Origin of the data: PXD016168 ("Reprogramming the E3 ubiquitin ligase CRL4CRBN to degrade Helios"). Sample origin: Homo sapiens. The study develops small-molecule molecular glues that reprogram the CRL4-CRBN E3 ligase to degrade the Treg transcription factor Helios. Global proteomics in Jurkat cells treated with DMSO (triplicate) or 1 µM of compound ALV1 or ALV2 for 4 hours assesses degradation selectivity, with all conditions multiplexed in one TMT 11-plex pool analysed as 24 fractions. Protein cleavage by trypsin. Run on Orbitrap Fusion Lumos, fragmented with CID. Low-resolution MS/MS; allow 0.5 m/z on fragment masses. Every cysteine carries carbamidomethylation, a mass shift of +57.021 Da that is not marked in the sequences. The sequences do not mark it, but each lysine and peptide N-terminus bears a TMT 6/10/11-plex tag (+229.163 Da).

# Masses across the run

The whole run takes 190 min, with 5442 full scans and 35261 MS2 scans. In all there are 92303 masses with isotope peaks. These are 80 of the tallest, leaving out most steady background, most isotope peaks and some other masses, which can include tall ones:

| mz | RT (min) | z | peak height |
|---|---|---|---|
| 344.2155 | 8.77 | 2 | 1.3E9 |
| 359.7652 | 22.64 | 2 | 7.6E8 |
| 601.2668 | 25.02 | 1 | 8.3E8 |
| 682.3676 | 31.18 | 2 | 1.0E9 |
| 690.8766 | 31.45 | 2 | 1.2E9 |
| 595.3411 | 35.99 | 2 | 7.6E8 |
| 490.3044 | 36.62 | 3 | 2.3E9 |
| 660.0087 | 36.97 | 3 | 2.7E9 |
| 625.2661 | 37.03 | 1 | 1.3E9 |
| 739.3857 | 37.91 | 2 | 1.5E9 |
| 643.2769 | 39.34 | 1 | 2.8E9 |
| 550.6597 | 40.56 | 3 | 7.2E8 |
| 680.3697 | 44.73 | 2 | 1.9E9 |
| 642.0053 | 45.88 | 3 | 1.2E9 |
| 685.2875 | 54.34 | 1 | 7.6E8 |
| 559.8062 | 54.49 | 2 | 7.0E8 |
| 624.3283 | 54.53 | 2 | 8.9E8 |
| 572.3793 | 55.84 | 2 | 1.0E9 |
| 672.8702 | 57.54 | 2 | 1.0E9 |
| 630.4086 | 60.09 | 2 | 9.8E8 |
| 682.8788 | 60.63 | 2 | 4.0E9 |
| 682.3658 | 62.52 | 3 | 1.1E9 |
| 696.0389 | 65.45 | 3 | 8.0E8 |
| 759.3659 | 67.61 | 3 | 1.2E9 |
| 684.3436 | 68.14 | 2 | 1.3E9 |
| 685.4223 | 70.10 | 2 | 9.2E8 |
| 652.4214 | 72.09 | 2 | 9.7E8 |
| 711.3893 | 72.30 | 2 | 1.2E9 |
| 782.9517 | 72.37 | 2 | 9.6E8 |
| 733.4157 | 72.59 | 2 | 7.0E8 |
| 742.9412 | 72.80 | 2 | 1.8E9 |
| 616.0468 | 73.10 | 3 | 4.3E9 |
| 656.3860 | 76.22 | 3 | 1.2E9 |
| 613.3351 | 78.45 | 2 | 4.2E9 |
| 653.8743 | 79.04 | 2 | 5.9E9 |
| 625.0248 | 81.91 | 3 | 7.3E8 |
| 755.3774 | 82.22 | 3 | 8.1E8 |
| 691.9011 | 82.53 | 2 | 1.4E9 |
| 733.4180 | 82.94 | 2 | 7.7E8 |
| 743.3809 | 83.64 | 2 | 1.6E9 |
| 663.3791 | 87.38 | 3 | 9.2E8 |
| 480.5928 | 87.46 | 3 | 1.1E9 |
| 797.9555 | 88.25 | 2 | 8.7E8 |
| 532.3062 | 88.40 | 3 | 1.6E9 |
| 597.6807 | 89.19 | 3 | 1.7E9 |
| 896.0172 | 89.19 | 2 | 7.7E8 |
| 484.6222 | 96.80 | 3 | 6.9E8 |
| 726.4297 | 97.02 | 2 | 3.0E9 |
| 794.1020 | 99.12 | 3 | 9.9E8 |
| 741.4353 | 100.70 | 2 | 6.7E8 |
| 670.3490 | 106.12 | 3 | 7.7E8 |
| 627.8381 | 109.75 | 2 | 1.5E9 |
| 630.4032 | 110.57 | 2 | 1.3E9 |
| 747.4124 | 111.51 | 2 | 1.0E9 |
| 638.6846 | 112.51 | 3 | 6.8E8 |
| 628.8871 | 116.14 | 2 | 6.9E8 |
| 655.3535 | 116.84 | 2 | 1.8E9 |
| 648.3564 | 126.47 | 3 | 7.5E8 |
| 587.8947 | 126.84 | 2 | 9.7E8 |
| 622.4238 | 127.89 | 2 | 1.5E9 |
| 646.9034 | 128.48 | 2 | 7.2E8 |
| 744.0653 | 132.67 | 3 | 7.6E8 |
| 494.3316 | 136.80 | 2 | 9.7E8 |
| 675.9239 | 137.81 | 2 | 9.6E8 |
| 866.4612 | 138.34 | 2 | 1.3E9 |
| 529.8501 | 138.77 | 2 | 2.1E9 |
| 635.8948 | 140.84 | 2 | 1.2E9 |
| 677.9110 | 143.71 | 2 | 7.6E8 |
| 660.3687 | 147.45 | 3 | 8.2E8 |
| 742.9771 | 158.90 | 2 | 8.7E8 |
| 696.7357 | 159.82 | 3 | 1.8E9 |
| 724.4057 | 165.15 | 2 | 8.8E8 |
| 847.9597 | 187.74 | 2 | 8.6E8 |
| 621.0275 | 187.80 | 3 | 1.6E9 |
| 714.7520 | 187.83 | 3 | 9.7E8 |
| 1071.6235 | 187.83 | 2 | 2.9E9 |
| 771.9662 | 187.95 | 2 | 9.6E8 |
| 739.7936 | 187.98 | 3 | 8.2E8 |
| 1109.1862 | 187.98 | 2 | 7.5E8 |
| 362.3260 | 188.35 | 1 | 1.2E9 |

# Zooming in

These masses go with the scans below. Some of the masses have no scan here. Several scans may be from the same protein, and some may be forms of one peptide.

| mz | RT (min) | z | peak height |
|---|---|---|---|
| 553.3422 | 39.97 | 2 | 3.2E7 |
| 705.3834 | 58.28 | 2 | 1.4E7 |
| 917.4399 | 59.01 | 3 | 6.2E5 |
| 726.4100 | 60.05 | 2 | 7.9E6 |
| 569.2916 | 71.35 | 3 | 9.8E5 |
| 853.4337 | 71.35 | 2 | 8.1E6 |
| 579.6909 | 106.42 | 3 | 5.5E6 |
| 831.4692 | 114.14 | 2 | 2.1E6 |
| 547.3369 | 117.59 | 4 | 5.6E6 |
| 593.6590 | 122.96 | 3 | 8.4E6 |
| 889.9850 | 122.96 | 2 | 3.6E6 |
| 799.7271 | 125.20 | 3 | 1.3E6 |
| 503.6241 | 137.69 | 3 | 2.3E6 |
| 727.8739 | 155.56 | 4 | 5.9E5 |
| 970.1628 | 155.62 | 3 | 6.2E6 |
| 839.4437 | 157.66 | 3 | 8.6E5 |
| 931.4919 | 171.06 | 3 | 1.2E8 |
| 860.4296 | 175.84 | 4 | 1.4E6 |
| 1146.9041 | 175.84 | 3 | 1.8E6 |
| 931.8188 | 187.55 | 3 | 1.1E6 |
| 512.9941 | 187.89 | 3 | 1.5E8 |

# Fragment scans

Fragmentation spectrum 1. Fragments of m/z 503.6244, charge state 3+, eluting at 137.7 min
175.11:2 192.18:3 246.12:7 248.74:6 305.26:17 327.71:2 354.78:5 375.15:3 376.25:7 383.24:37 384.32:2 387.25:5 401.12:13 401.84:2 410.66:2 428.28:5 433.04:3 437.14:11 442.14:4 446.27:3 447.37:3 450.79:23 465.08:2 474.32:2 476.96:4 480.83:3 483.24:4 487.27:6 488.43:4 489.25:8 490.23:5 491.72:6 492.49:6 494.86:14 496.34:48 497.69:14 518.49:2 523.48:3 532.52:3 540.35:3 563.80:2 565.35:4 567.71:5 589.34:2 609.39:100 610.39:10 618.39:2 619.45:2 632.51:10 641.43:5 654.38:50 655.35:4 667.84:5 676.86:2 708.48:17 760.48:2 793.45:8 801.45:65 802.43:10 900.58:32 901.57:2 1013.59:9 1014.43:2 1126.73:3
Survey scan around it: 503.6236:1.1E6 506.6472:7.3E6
Peptide matches:
1. FYNFVILHAR: confident
Fragment assignments:
- 175.11: y1
- 192.18: y3++
- 246.12: y2
- 248.74: y4++
- 305.26: y5++
- 354.78: y6++
- 383.24: y3
- 384.32: y3 isotope
- 428.28: y7++
- 450.79: b5++
- 496.34: y4
- 497.69: p-H2O+++
- 540.35: b2
- 563.80: b7++
- 609.39: y5
- 610.39: y5 isotope
- 632.51: b8++
- 654.38: b3
- 655.35: b3 isotope
- 667.84: b9++
- 708.48: y6
- 801.45: b4
- 802.43: b4 isotope
- 900.58: b5
- 901.57: b5 isotope
- 1013.59: b6
- 1014.43: b6 isotope
- 1126.73: b7

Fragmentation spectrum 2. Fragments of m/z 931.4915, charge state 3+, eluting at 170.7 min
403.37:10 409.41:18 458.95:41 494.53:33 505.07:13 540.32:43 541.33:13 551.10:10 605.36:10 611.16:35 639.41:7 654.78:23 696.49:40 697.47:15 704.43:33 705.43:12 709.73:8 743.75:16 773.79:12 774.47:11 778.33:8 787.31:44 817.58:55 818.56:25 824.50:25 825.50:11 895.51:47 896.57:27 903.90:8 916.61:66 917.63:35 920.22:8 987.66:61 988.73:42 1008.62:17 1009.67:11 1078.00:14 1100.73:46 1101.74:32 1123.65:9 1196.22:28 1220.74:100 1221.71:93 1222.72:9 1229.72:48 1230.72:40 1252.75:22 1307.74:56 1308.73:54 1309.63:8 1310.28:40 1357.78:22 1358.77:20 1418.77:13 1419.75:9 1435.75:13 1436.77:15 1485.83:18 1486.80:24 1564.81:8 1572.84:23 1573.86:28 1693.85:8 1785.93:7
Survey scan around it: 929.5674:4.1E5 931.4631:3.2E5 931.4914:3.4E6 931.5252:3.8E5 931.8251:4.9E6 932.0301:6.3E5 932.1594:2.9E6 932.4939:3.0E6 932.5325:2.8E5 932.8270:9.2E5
Peptide matches:
1. TCNVLVALEQQSPDIAQGVHLDR: confident
Fragment assignments:
- 403.37: y3
- 409.41: b5++
- 458.95: b6++
- 494.53: b7++
- 505.07: y9++
- 540.32: y4
- 541.33: y4 isotope
- 551.10: b8++
- 605.36: b3
- 611.16: y11++
- 639.41: y5
- 654.78: y12++
- 696.49: y6
- 697.47: y6 isotope
- 704.43: b4
- 705.43: b4 isotope
- 743.75: b11++
- 787.31: b12++
- 817.58: b5
- 818.56: b5 isotope
- 824.50: y7
- 825.50: y7 isotope
- 895.51: y8
- 896.57: y8 isotope
- 903.90: y16++
- 916.61: b6
- 917.63: b6 isotope
- 987.66: b7
- 1008.62: y9
- 1009.67: y9 isotope
- 1078.00: b18++
- 1100.73: b8
- 1101.74: b8 isotope
- 1123.65: y10
- 1220.74: y11
- 1221.71: y11 isotope
- 1229.72: b9
- 1230.72: b9 isotope
- 1307.74: y12
- 1308.73: y12 isotope
- 1357.78: b10
- 1358.77: b10 isotope
- 1418.77: y13-NH3
- 1419.75: y13-NH3 isotope
- 1435.75: y13
- 1436.77: y13 isotope
- 1485.83: b11
- 1572.84: b12

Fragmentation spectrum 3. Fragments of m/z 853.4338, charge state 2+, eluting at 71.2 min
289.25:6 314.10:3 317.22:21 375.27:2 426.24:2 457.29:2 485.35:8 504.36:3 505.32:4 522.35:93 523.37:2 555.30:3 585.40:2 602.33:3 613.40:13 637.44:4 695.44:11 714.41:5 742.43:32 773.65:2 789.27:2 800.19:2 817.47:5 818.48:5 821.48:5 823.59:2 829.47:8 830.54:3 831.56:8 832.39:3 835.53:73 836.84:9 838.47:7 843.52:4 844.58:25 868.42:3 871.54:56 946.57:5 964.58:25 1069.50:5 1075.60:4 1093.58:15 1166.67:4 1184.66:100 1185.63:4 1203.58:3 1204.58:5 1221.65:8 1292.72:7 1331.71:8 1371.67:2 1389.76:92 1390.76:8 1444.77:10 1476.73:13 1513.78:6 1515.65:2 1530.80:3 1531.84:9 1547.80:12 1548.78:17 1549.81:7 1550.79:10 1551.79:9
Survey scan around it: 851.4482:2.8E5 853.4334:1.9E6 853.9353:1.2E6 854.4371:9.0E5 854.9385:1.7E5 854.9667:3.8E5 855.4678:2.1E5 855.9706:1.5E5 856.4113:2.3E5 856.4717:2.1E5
Peptide matches:
1. SPAQEEPTDFLSR: confident
Fragment assignments:
- 289.25: a1
- 317.22: b1
- 375.27: y3
- 457.29: a3
- 485.35: b3
- 504.36: y4-H2O
- 505.32: y4-NH3
- 522.35: y4
- 523.37: y4 isotope
- 585.40: a4
- 613.40: b4
- 637.44: y5
- 695.44: y12++
- 714.41: a5
- 742.43: b5
- 817.47: y7-H2O
- 835.53: y7
- 843.52: a6
- 844.58: p-H2O++
- 871.54: b6
- 946.57: y8-H2O
- 964.58: y8
- 1069.50: b8
- 1075.60: y9-H2O
- 1093.58: y9
- 1166.67: b9-H2O
- 1184.66: b9
- 1185.63: b9 isotope
- 1203.58: y10-H2O
- 1204.58: y10-NH3
- 1221.65: y10
- 1292.72: y11
- 1331.71: b10
- 1371.67: y12-H2O
- 1389.76: y12
- 1390.76: y12 isotope
- 1444.77: b11
- 1513.78: b12-H2O
- 1531.84: b12

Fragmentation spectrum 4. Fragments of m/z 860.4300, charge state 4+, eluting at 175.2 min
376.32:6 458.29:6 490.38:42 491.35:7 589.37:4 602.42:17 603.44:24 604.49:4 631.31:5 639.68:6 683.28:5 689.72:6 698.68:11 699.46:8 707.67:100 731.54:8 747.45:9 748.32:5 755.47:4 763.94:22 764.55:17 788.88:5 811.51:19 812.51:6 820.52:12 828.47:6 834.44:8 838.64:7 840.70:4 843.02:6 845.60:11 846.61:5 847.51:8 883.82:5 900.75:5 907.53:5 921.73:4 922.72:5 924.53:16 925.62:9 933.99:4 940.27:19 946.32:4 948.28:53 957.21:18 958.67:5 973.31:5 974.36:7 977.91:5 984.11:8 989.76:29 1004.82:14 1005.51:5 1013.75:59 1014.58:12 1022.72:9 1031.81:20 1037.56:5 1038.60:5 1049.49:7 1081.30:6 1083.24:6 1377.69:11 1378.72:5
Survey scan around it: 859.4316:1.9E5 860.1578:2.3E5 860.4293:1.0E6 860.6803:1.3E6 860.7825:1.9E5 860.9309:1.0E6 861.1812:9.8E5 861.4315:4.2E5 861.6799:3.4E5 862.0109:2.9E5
Peptide matches:
1. VEMGTSSQNDVDM(ox)SWIPQETLNQINK: confident
Fragment assignments:
- 376.32: y1
- 458.29: b2
- 490.38: y2
- 491.35: y2 isotope
- 589.37: b3
- 603.44: y3
- 604.49: y3 isotope
- 707.67: y10++
- 731.54: y4
- 747.45: b5
- 748.32: b5 isotope
- 763.94: y11++
- 811.51: b13-H2O++
- 820.52: b13++
- 834.44: b6
- 845.60: y5
- 846.61: y5 isotope
- 900.75: y13++
- 948.28: b15-H2O++
- 957.21: b15++
- 958.67: y6
- 1013.75: b16++
- 1022.72: y15-H2O++
- 1031.81: y15++
- 1049.49: b8
- 1081.30: y16++
- 1377.69: b11
- 1378.72: b11 isotope

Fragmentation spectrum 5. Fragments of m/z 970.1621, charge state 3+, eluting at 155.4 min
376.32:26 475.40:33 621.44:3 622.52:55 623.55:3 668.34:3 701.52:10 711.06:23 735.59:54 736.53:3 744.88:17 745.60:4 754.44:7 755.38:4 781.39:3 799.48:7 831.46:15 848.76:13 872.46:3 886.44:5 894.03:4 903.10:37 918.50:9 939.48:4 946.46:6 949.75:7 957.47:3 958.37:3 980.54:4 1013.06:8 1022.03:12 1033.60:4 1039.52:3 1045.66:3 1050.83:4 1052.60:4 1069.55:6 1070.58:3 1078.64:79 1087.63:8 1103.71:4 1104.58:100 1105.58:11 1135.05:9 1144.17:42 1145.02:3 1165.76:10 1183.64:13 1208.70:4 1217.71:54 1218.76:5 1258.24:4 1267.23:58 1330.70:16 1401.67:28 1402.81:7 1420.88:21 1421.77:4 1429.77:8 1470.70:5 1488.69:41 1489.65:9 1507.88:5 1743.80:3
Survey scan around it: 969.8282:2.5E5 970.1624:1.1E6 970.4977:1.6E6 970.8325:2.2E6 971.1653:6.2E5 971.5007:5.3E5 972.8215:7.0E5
Peptide matches:
1. EEEDVSGEPEASPSADTTILFVK: confident
Fragment assignments:
- 376.32: y1
- 475.40: y2
- 622.52: y3
- 623.55: y3 isotope
- 701.52: b11++
- 711.06: y11++
- 735.59: y4
- 736.53: y4 isotope
- 744.88: b12++
- 745.60: y12-H2O++
- 754.44: y12++
- 831.46: b5
- 848.76: y5
- 872.46: b15++
- 894.03: y15-H2O++
- 903.10: y15++
- 918.50: b6
- 949.75: y6
- 957.47: b7-H2O
- 980.54: b17++
- 1022.03: b18-H2O++
- 1039.52: y18++
- 1050.83: y7
- 1078.64: b19-H2O++
- 1087.63: b19++
- 1104.58: b8
- 1105.58: b8 isotope
- 1135.05: b20-H2O++
- 1144.17: b20++
- 1165.76: y8
- 1183.64: b9-H2O
- 1208.70: b21-H2O++
- 1217.71: b21++
- 1258.24: b22-H2O++
- 1267.23: b22++
- 1330.70: b10
- 1401.67: b11
- 1402.81: b11 isotope
- 1420.88: y11
- 1421.77: y11 isotope
- 1470.70: b12-H2O
- 1488.69: b12
- 1489.65: b12 isotope
- 1507.88: y12
- 1743.80: b15

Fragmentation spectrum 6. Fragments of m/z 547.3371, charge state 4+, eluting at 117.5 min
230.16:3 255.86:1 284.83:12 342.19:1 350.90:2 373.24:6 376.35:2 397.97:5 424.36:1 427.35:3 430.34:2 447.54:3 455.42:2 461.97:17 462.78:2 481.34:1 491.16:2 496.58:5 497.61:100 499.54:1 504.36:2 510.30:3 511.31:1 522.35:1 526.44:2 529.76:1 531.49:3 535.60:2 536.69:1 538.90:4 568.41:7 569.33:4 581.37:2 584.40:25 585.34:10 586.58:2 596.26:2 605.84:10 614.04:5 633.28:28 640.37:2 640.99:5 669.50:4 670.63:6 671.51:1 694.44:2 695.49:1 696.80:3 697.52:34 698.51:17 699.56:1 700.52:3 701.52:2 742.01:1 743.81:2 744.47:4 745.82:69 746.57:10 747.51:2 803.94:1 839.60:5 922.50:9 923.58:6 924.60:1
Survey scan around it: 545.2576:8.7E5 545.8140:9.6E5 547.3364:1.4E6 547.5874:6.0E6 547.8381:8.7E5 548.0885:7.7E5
Peptide matches:
1. LSPGIPLKPMLAHPTR: confident
Fragment assignments:
- 373.24: y3
- 430.34: b2
- 461.97: y8++
- 497.61: y11+++
- 510.30: y4
- 581.37: y5
- 584.40: b4
- 585.34: b4 isotope
- 605.84: b13+++
- 633.28: b8++
- 640.37: y9++
- 694.44: y6
- 695.49: y6 isotope
- 697.52: b5
- 698.51: b5 isotope
- 745.82: y11++
- 922.50: y8
- 923.58: y8 isotope

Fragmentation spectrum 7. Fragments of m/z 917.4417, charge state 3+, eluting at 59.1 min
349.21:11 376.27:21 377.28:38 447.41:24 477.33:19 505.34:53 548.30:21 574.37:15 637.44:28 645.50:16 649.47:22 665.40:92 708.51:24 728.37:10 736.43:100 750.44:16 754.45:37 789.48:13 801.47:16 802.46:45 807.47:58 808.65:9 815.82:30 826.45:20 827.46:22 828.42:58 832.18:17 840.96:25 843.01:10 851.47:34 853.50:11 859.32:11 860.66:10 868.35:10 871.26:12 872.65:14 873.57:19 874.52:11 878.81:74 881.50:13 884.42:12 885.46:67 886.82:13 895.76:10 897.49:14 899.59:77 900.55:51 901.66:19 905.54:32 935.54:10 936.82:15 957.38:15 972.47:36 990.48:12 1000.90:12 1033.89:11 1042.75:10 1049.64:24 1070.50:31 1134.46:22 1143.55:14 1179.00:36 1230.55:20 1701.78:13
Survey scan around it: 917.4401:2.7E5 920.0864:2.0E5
Peptide matches:
1. SS(ph)SISGEICGSQQAGGGAGTTTAK: possible
2. SSS(ph)ISGEICGSQQAGGGAGTTTAK: unlikely
3. SSSIS(ph)GEICGSQQAGGGAGTTTAK: unlikely
4. S(ph)SSISGEICGSQQAGGGAGTTTAK: unlikely
Fragment assignments for the first candidate:
- 376.27: y1
- 447.41: y2
- 548.30: y3
- 649.47: y4
- 750.44: y5
- 789.48: y6-H2O
- 802.46: b14-H3PO4++
- 807.47: y6
- 808.65: y6 isotope
- 815.82: b13++
- 828.42: b6
- 832.18: y16-H2O++
- 840.96: y16++
- 851.47: b14++
- 897.49: y17++
- 899.59: b16-H2O++
- 935.54: y8
- 936.82: b17++
- 957.38: b7
- 972.47: b18++
- 990.48: y19++
- 1000.90: b19++
- 1033.89: y20++
- 1042.75: b20-H2O++
- 1049.64: y10
- 1070.50: b8
- 1134.46: y22++
- 1143.55: b22-H2O++
- 1179.00: b23-H2O++
- 1230.55: b9
- 1701.78: b14

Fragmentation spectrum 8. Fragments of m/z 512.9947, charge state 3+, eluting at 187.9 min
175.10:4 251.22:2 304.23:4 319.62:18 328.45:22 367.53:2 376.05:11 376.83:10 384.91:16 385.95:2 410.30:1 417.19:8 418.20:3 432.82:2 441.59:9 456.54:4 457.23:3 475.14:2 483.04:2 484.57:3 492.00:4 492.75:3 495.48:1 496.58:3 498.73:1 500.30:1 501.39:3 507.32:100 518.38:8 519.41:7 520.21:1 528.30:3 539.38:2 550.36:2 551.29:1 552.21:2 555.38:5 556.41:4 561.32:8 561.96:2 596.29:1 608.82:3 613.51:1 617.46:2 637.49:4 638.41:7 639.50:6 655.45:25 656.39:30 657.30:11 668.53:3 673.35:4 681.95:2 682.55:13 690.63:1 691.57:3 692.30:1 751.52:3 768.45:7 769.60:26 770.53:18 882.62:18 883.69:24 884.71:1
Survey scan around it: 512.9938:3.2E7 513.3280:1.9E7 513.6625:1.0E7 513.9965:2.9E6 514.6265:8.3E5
Peptide matches:
1. ILVTLLHTLER: confident
Fragment assignments:
- 175.10: y1
- 304.23: y2
- 328.45: y5++ or y8+++
- 384.91: y6++
- 417.19: y3
- 441.59: y7++ or b6++
- 492.00: y8++
- 507.32: p-H2O+++
- 518.38: y4
- 555.38: b3
- 561.32: b8++
- 617.46: b9++
- 655.45: y5
- 656.39: b4
- 657.30: b4 isotope
- 768.45: y6
- 769.60: b5
- 882.62: b6

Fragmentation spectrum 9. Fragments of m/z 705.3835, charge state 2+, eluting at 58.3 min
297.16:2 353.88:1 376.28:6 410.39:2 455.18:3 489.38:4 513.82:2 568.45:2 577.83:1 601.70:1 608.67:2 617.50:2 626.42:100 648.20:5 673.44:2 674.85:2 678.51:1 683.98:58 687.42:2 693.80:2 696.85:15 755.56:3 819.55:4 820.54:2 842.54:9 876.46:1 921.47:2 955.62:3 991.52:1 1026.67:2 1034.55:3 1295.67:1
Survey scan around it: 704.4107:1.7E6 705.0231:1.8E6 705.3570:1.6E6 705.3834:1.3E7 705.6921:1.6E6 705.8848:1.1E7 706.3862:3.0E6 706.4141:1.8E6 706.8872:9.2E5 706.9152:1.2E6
Peptide matches: no peptide assigned

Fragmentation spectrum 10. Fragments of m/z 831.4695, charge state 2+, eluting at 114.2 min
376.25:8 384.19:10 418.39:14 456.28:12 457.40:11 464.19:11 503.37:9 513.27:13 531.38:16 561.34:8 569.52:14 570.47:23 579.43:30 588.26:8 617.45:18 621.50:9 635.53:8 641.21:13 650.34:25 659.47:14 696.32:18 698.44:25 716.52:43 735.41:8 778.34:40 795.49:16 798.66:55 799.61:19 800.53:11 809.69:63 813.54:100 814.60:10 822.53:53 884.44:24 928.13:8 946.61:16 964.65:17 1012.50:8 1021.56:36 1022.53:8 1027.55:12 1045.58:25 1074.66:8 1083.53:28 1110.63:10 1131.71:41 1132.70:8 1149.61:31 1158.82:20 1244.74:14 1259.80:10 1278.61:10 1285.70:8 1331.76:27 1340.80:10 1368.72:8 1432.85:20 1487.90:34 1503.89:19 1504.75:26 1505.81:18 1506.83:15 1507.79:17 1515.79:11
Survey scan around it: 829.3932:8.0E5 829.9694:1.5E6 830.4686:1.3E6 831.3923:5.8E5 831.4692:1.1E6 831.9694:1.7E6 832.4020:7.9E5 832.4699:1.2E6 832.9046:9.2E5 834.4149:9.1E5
Peptide matches:
1. TSLGQLSELTVER: confident
Fragment assignments:
- 418.39: b2
- 503.37: a3
- 531.38: b3
- 570.47: b4-H2O
- 617.45: y5
- 698.44: b5-H2O
- 716.52: b5
- 822.53: p-H2O++
- 946.61: y8
- 1027.55: b8-H2O
- 1045.58: b8
- 1074.66: y9
- 1131.71: y10
- 1132.70: y10 isotope
- 1158.82: b9
- 1244.74: y11
- 1259.80: b10
- 1331.76: y12
- 1340.80: b11-H2O
- 1487.90: b12

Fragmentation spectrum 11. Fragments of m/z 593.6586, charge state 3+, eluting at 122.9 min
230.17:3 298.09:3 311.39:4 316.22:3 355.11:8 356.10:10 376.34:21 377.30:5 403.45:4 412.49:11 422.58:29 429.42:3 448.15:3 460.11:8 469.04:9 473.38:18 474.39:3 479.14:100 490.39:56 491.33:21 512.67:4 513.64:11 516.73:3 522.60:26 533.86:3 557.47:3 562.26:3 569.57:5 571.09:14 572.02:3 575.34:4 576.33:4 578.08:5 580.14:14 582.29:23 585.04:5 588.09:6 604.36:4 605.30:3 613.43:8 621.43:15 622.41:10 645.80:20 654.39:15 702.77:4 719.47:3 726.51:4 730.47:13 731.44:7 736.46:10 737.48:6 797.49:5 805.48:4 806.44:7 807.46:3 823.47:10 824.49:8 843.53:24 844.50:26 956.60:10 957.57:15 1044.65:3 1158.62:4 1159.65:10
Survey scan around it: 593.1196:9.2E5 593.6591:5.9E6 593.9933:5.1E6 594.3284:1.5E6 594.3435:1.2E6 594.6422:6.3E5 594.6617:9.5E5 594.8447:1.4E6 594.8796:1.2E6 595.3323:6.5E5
Peptide matches:
1. EEEILLSDMNK: confident
Fragment assignments:
- 311.39: y3++
- 376.34: y1
- 377.30: y1 isotope
- 412.49: y5++
- 422.58: b5++
- 469.04: y6++
- 473.38: y2-NH3
- 474.39: y2-NH3 isotope
- 479.14: b6++
- 490.39: y2
- 491.33: y2 isotope
- 513.64: b7-H2O++
- 522.60: b7++
- 571.09: b8-H2O++
- 580.14: b8++
- 582.29: y8++
- 604.36: y3-NH3
- 621.43: y3
- 719.47: y4-NH3
- 730.47: b4
- 731.44: b4 isotope
- 736.46: y4
- 805.48: y5-H2O
- 806.44: y5-NH3
- 807.46: y5-NH3 isotope
- 823.47: y5
- 843.53: b5
- 956.60: b6
- 1158.62: b8

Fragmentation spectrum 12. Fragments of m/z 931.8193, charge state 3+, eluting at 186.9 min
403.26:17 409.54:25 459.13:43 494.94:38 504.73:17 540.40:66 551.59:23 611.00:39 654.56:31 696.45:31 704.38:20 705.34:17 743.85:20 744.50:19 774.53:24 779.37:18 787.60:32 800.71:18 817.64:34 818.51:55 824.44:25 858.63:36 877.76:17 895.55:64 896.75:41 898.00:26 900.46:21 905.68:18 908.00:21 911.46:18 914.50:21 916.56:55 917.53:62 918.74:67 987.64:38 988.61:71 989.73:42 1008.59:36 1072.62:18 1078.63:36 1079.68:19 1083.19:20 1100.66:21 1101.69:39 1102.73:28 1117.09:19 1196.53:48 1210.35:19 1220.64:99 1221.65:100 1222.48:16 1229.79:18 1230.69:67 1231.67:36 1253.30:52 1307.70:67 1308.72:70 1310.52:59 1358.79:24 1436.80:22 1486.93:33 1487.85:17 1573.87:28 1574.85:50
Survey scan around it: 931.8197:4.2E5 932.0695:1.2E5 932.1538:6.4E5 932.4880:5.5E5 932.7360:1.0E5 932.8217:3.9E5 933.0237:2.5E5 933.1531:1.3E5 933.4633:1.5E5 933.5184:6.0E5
Compared with scan 2, this peptide measures about 0.98 Da heavier. Shared peaks include scan 2's y6, y7, y8, y9, y11, y11++, y12 and y12++.
Peptide matches:
1. TCN(deam)VLVALEQQSPDIAQGVHLDR: probable
Fragment assignments:
- 403.26: y3
- 540.40: y4
- 551.59: b8++
- 611.00: y11++
- 654.56: y12++
- 696.45: y6
- 743.85: b11++
- 787.60: b12++
- 818.51: b5
- 824.44: y7
- 895.55: y8
- 896.75: y8 isotope
- 900.46: b6-NH3
- 917.53: b6
- 988.61: b7 or y18++
- 1008.59: y9
- 1101.69: b8
- 1102.73: b8 isotope
- 1196.53: b20++
- 1220.64: y11
- 1230.69: b9
- 1231.67: b9 isotope
- 1307.70: y12
- 1310.52: b22++
- 1358.79: b10
- 1486.93: b11
- 1487.85: b11 isotope
- 1573.87: b12

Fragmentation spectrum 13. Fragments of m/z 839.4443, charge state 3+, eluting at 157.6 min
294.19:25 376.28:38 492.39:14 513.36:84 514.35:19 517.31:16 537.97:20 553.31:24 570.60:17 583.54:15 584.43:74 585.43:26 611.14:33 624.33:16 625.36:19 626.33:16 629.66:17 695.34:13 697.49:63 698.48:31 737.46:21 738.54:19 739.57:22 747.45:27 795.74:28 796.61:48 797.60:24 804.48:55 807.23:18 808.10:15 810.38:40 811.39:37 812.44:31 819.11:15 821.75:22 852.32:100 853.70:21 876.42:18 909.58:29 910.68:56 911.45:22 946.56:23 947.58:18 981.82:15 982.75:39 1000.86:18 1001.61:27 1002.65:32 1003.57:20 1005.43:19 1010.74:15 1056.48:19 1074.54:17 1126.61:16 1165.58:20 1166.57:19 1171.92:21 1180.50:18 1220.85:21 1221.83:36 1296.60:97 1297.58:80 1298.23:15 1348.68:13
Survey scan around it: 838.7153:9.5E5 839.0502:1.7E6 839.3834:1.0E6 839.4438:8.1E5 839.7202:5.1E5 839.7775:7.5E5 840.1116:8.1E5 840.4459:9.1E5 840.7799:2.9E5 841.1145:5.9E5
Peptide matches:
1. ATDETEECMPLTIVLAHK: confident
Fragment assignments:
- 376.28: y1
- 513.36: y2
- 514.35: y2 isotope
- 517.31: b3
- 584.43: y3
- 585.43: y3 isotope
- 611.14: y9++
- 697.49: y4
- 698.48: y4 isotope
- 739.57: y17+++
- 747.45: b5
- 796.61: y5
- 797.60: y5 isotope
- 804.48: b12++
- 876.42: b6
- 909.58: y6
- 910.68: b14++
- 1000.86: y15++
- 1002.65: b16++
- 1005.43: b7
- 1010.74: y7
- 1165.58: b8
- 1220.85: y9
- 1296.60: b9
- 1297.58: b9 isotope

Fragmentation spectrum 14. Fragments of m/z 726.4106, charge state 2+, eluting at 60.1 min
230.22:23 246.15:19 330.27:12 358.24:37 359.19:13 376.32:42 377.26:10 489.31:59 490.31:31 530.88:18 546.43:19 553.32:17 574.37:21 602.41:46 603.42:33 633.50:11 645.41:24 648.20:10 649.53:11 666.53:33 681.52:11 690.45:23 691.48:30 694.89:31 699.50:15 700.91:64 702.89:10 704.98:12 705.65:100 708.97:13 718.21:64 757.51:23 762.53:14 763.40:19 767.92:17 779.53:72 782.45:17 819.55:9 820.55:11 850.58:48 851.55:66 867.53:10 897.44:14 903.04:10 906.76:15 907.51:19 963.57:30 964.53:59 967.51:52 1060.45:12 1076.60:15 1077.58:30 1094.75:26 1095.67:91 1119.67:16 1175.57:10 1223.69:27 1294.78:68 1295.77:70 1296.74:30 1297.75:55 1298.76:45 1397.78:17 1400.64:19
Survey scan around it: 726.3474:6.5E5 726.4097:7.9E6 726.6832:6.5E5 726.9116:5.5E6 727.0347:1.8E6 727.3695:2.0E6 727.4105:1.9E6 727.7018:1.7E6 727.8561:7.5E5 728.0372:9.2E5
Peptide matches:
1. QMICGSGLK: confident
Fragment assignments:
- 330.27: a1
- 358.24: b1
- 359.19: b1 isotope
- 376.32: y1
- 377.26: y1 isotope
- 489.31: b2 or y2
- 546.43: y3
- 574.37: a3
- 602.41: b3
- 633.50: y4
- 690.45: y5
- 762.53: b4
- 819.55: b5
- 850.58: y6
- 963.57: y7
- 1076.60: b8
- 1077.58: y8-NH3
- 1094.75: y8

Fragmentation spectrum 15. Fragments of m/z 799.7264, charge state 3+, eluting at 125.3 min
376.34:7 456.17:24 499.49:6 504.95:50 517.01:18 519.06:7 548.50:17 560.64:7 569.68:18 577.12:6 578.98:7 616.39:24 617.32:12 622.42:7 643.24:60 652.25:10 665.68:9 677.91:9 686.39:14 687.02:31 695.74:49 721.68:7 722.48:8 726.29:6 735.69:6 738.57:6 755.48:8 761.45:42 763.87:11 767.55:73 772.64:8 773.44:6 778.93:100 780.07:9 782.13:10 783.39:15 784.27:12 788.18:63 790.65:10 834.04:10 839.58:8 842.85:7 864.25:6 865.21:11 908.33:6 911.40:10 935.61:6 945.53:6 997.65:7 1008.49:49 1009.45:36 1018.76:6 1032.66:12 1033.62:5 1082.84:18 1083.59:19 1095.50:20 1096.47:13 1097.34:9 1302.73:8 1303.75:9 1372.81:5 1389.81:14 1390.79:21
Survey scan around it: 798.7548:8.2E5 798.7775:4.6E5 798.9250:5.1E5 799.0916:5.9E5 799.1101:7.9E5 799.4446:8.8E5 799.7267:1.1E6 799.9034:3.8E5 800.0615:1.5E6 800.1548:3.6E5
Peptide matches:
1. LIPNATGTGTFSPGAS(ph)PGSEAR: probable
Fragment assignments:
- 504.95: y10++
- 548.50: y11++
- 616.39: y6
- 617.32: y6 isotope
- 643.24: b11-H2O++
- 652.25: b11++ or y14-H3PO4++
- 686.39: b12-H2O++
- 695.74: b12++
- 738.57: b5
- 767.55: p-H3PO4+++
- 772.64: b14++
- 783.39: y7
- 839.58: b6
- 911.40: y9
- 997.65: b8
- 1008.49: y10
- 1009.45: y10 isotope
- 1095.50: y11
- 1096.47: y11 isotope
- 1372.81: b12-NH3
- 1389.81: b12

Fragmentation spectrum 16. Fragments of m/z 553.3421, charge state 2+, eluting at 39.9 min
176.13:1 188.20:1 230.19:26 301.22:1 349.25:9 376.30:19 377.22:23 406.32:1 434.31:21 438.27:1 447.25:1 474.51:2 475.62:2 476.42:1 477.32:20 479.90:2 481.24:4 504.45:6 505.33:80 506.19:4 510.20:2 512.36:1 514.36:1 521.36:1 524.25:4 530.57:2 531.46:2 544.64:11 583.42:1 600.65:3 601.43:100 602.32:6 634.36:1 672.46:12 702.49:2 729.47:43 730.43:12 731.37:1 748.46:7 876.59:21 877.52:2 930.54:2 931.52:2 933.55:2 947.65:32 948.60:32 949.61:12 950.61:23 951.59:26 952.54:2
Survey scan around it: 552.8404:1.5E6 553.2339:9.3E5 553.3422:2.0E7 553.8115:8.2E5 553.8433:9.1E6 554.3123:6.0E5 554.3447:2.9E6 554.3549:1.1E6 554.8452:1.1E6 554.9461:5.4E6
Peptide matches:
1. AFGPAGK: unlikely
Fragment assignments:
- 376.30: y1
- 477.32: a3
- 504.45: y3
- 505.33: b3
- 506.19: b3 isotope
- 544.64: p-H2O++
- 601.43: y4
- 702.49: a6

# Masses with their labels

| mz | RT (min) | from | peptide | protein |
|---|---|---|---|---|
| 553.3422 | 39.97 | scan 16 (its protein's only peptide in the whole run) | AFGPAGK (only a guess) | SLC38A5, if the peptide is right (rests on one peptide) |
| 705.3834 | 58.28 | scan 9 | no label | - |
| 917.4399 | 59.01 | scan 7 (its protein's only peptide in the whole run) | SS(ph)SISGEICGSQQAGGGAGTTTAK (site uncertain) | RIMS3 (rests on one peptide) |
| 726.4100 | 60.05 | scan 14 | QMICGSGLK | ACAT2 |
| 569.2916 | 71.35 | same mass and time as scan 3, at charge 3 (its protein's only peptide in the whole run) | SPAQEEPTDFLSR | BCL2L12 (rests on one peptide) |
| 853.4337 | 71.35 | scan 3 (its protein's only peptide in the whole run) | SPAQEEPTDFLSR | BCL2L12 (rests on one peptide) |
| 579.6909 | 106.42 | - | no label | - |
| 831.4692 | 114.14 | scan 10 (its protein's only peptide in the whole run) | TSLGQLSELTVER | MINDY4 (rests on one peptide) |
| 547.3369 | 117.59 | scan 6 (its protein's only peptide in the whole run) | LSPGIPLKPMLAHPTR | LIG1 (rests on one peptide) |
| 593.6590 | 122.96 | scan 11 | EEEILLSDMNK | WRN |
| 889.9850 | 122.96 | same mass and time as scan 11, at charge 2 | EEEILLSDMNK | WRN |
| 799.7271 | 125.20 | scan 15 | LIPNATGTGTFSPGAS(ph)PGSEAR | PKN1 |
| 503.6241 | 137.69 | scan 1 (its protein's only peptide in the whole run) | FYNFVILHAR | TICAM1 (rests on one peptide) |
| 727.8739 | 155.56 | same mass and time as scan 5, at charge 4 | EEEDVSGEPEASPSADTTILFVK | SSR1 |
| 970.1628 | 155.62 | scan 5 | EEEDVSGEPEASPSADTTILFVK | SSR1 |
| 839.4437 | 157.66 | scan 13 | ATDETEECMPLTIVLAHK | MAT2A |
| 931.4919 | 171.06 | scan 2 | TCNVLVALEQQSPDIAQGVHLDR | MAT2A |
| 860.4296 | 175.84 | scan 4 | VEMGTSSQNDVDM(ox)SWIPQETLNQINK | SSR1 |
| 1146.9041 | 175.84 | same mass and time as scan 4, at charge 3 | VEMGTSSQNDVDM(ox)SWIPQETLNQINK | SSR1 |
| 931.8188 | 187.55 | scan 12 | TCN(deam)VLVALEQQSPDIAQGVHLDR | MAT2A |
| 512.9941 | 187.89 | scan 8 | ILVTLLHTLER | ACAT2 |

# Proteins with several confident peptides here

- Scans 2, 12 and 13: 2 peptides of S-adenosylmethionine synthase isoform type-2 (MAT2A, P31153). These scans cover residues 103-125 and 142-159 of its 395 residues.
- Scans 4 and 5: 2 peptides of Translocon-associated protein subunit alpha (SSR1, P43307). These scans cover residues 69-91 and 241-266 of its 286 residues.
- Scans 8 and 14: 2 peptides of Acetyl-CoA acetyltransferase, cytosolic (ACAT2, Q9BWD1). These scans cover residues 89-97 and 362-372 of its 397 residues.